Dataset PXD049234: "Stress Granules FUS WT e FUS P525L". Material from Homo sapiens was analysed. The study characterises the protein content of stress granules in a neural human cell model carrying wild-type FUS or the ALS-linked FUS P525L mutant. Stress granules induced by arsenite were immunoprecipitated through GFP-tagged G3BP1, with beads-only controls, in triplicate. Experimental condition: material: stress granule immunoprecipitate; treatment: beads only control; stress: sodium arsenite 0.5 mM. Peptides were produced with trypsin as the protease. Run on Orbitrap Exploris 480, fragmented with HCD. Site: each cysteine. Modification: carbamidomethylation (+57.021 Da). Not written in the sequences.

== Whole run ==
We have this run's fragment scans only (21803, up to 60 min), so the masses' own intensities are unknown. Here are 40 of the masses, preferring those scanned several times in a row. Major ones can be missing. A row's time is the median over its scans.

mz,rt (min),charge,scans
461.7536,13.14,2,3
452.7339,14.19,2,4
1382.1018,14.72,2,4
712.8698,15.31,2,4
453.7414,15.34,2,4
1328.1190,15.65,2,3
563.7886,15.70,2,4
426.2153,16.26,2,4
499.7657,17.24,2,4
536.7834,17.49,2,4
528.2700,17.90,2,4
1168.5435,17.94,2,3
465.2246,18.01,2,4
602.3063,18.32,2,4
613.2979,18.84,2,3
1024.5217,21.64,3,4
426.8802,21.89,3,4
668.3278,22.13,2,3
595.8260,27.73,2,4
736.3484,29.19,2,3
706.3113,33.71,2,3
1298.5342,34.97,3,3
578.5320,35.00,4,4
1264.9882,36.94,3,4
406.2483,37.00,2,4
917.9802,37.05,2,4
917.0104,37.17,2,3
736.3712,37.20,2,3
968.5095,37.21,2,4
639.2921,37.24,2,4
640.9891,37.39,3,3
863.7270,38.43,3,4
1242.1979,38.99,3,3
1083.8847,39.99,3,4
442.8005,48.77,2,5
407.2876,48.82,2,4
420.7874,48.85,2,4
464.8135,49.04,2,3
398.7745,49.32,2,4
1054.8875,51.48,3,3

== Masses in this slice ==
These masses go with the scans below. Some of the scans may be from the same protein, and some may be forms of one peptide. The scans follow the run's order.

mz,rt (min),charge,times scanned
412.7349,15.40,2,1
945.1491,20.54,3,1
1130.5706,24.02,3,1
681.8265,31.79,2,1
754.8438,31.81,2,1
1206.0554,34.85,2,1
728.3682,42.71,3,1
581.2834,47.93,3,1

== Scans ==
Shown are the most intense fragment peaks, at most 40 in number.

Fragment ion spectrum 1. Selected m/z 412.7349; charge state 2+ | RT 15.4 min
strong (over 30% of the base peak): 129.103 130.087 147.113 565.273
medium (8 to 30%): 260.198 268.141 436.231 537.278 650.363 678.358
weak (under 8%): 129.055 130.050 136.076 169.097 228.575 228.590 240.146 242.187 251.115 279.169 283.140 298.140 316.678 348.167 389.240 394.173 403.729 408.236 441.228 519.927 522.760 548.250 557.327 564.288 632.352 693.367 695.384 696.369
Assignment: (-17.03)-QRPAEIK
Est. probability: 65%
Source protein: Keratin, type I cytoskeletal 14 (KRT14, P02533) (or a close relative), a common contaminant, if the peptide is right
Peak identities: 129.103 is y1-18, 130.087 is y1-17, 147.113 is y1, 169.097 is int. PA, 240.146 is a2, 242.187 is y2-18, 251.115 is b2-17, 260.198 is y2, 268.141 is b2, 279.169 is y5^2, 283.140 is b5^2, 298.140 is int. PAE, 348.167 is b3-17, 389.240 is y3, 403.729 is precursor-18^2, 408.236 is a4, 436.231 is b4, 537.278 is a5, 548.250 is b5-17, 557.327 is y5, 565.273 is b5, 650.363 is a6, 678.358 is b6

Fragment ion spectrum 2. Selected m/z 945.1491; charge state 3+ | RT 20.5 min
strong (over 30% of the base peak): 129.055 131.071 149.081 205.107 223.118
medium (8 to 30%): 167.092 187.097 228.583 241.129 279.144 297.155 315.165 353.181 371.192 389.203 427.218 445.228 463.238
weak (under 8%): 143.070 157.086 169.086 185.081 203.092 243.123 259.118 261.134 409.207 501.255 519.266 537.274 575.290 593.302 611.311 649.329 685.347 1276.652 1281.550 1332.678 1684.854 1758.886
Assignment: QAPGKALEWVSAIYRGGTTYYADSVK selected as M+2
Est. probability: 60%
Source protein: Immunoglobulin alpha-2 heavy chain (P0DOX2), if the peptide is right
Peak identities: 279.144 is b3-18, 297.155 is b3, 389.203 is b8-18^2, 501.255 is y5-18, 519.266 is y5, 575.290 is b11-18^2, 611.311 is b12-17^2

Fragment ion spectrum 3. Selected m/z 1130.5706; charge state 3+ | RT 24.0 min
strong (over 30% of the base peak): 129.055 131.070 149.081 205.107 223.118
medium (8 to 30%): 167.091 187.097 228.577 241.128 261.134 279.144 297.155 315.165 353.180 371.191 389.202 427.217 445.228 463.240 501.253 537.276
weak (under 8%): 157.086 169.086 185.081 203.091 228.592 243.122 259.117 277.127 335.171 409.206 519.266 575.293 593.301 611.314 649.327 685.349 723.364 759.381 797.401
Assignment: IQENQPENSKTLATQLNQQKM(+15.99)LVSEIEMK selected as M+1
Est. probability: 30%
Other candidates: IQENQPEN(+0.98)SKTLATQLNQQKMLVSEIEM(+15.99)K (confidence 10%); IQEN(+0.98)QPENSKTLATQLNQQKMLVSEIEM(+15.99)K (confidence 10%)
Source protein: Dystonin (DST, Q03001), if the peptide is right
Peak identities (best match): 131.070 is y2-17^2, 261.134 is y2-17, 353.180 is b3-18, 371.191 is b3, 409.206 is y7-18^2, 649.327 is y5, 797.401 is y13^2

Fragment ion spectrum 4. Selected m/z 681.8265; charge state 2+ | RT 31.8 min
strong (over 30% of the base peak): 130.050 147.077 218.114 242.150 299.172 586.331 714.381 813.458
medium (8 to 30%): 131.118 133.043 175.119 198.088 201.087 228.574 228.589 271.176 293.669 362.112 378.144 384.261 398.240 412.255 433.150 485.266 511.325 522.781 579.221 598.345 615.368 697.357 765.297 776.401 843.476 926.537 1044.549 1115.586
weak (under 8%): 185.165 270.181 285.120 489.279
Assignment: LQGIVSWGSGCAQ
Est. probability: 99%
Source protein: Serine protease 1 (PRSS1, P00760, Bos taurus), a common contaminant
Peak identities: 130.050 is y1-17, 133.043 is immonium C(cam), 147.077 is y1, 201.087 is y2-17, 218.114 is y2, 242.150 is b2, 270.181 is int. GIV, 271.176 is a3, 299.172 is b3, 362.112 is int. GSGC, 378.144 is y3, 384.261 is a4, 398.240 is int. QGIV, 412.255 is b4, 511.325 is b5, 579.221 is y6, 765.297 is y7

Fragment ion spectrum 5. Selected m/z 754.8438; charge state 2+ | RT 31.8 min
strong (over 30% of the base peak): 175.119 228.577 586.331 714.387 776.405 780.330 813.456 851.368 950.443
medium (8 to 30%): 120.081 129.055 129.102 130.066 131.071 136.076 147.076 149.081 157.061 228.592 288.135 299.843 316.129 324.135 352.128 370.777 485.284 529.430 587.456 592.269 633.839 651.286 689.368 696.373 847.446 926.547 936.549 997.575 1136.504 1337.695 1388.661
Assignment: unidentified

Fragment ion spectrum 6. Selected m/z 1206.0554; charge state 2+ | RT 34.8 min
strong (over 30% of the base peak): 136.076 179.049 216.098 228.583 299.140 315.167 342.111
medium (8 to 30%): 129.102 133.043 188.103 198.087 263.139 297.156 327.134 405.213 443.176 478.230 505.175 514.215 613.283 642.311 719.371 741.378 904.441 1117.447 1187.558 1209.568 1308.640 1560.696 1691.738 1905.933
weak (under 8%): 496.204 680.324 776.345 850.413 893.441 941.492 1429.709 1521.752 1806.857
Assignment: NTVYLQMNSLRAEDTAVYYC
Est. probability: 99%
Source protein: Immunoglobulin alpha-2 heavy chain (P0DOX2)
Peak identities: 133.043 is immonium C(cam), 136.076 is immonium Y, 179.049 is y1, 188.103 is a2, 198.087 is b2-18, 216.098 is b2, 263.139 is int. VY, 297.156 is b3-18, 299.140 is int. YY-28, 315.167 is b3, 327.134 is int. YY, 342.111 is y2, 405.213 is int. YLQ, 478.230 is b4, 505.175 is y3, 719.371 is b6, 850.413 is b7, 904.441 is b16^2

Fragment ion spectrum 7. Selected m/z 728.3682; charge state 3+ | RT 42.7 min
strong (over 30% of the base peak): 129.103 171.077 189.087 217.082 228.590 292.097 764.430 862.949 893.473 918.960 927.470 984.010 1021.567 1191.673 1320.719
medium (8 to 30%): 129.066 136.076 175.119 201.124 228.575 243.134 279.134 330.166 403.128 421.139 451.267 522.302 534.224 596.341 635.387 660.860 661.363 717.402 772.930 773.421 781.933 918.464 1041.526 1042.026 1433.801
Assignment: TDLEM(+31.99)QIEGLKEELAYLR
Est. probability: 85%
Source protein: Keratin, type I cytoskeletal 16 (KRT16, P08779) (or a close relative), a common contaminant
Peak identities: 136.076 is immonium Y, 175.119 is y1, 189.087 is a2, 217.082 is b2, 243.134 is int. LE, 292.097 is int. M(+31.99)Q, 330.166 is b3, 403.128 is int. EM(+31.99)Q-18, 421.139 is int. EM(+31.99)Q, 451.267 is y3, 522.302 is y4, 534.224 is int. LEM(+31.99)Q, 596.341 is y10^2, 635.387 is y5, 660.860 is y11^2, 661.363 is y11^2+i, 717.402 is y12^2, 764.430 is y6, 862.949 is y14^2, 893.473 is y7, 918.464 is y15-18^2, 918.960 is y15-17^2, 927.470 is y15^2, 984.010 is y16^2, 1021.567 is y8, 1041.526 is y17^2, 1042.026 is y17^2+i, 1191.673 is y10, 1320.719 is y11, 1433.801 is y12

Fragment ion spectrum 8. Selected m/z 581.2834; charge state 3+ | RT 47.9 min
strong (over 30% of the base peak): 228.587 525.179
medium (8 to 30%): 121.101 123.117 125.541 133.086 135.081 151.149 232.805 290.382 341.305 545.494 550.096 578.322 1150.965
Assignment: unknown

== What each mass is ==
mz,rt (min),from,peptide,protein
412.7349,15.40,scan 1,(-17.03)-QRPAEIK (uncertain),"KRT14 (or a close relative), a contaminant, if the peptide is right"
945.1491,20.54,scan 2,QAPGKALEWVSAIYRGGTTYYADSVK selected as M+2 (uncertain),"Immunoglobulin alpha-2 heavy chain (P0DOX2), if the peptide is right"
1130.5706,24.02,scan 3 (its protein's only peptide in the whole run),IQENQPENSKTLATQLNQQKM(+15.99)LVSEIEMK selected as M+1 (only a guess),"DST, if the peptide is right (rests on one peptide)"
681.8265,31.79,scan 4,LQGIVSWGSGCAQ,"PRSS1 of Bos taurus, a contaminant"
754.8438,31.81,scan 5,unknown,-
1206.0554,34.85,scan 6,NTVYLQMNSLRAEDTAVYYC,Immunoglobulin alpha-2 heavy chain (P0DOX2)
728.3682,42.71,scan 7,TDLEM(+31.99)QIEGLKEELAYLR,"KRT16 (or a close relative), a contaminant"
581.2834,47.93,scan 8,unknown,-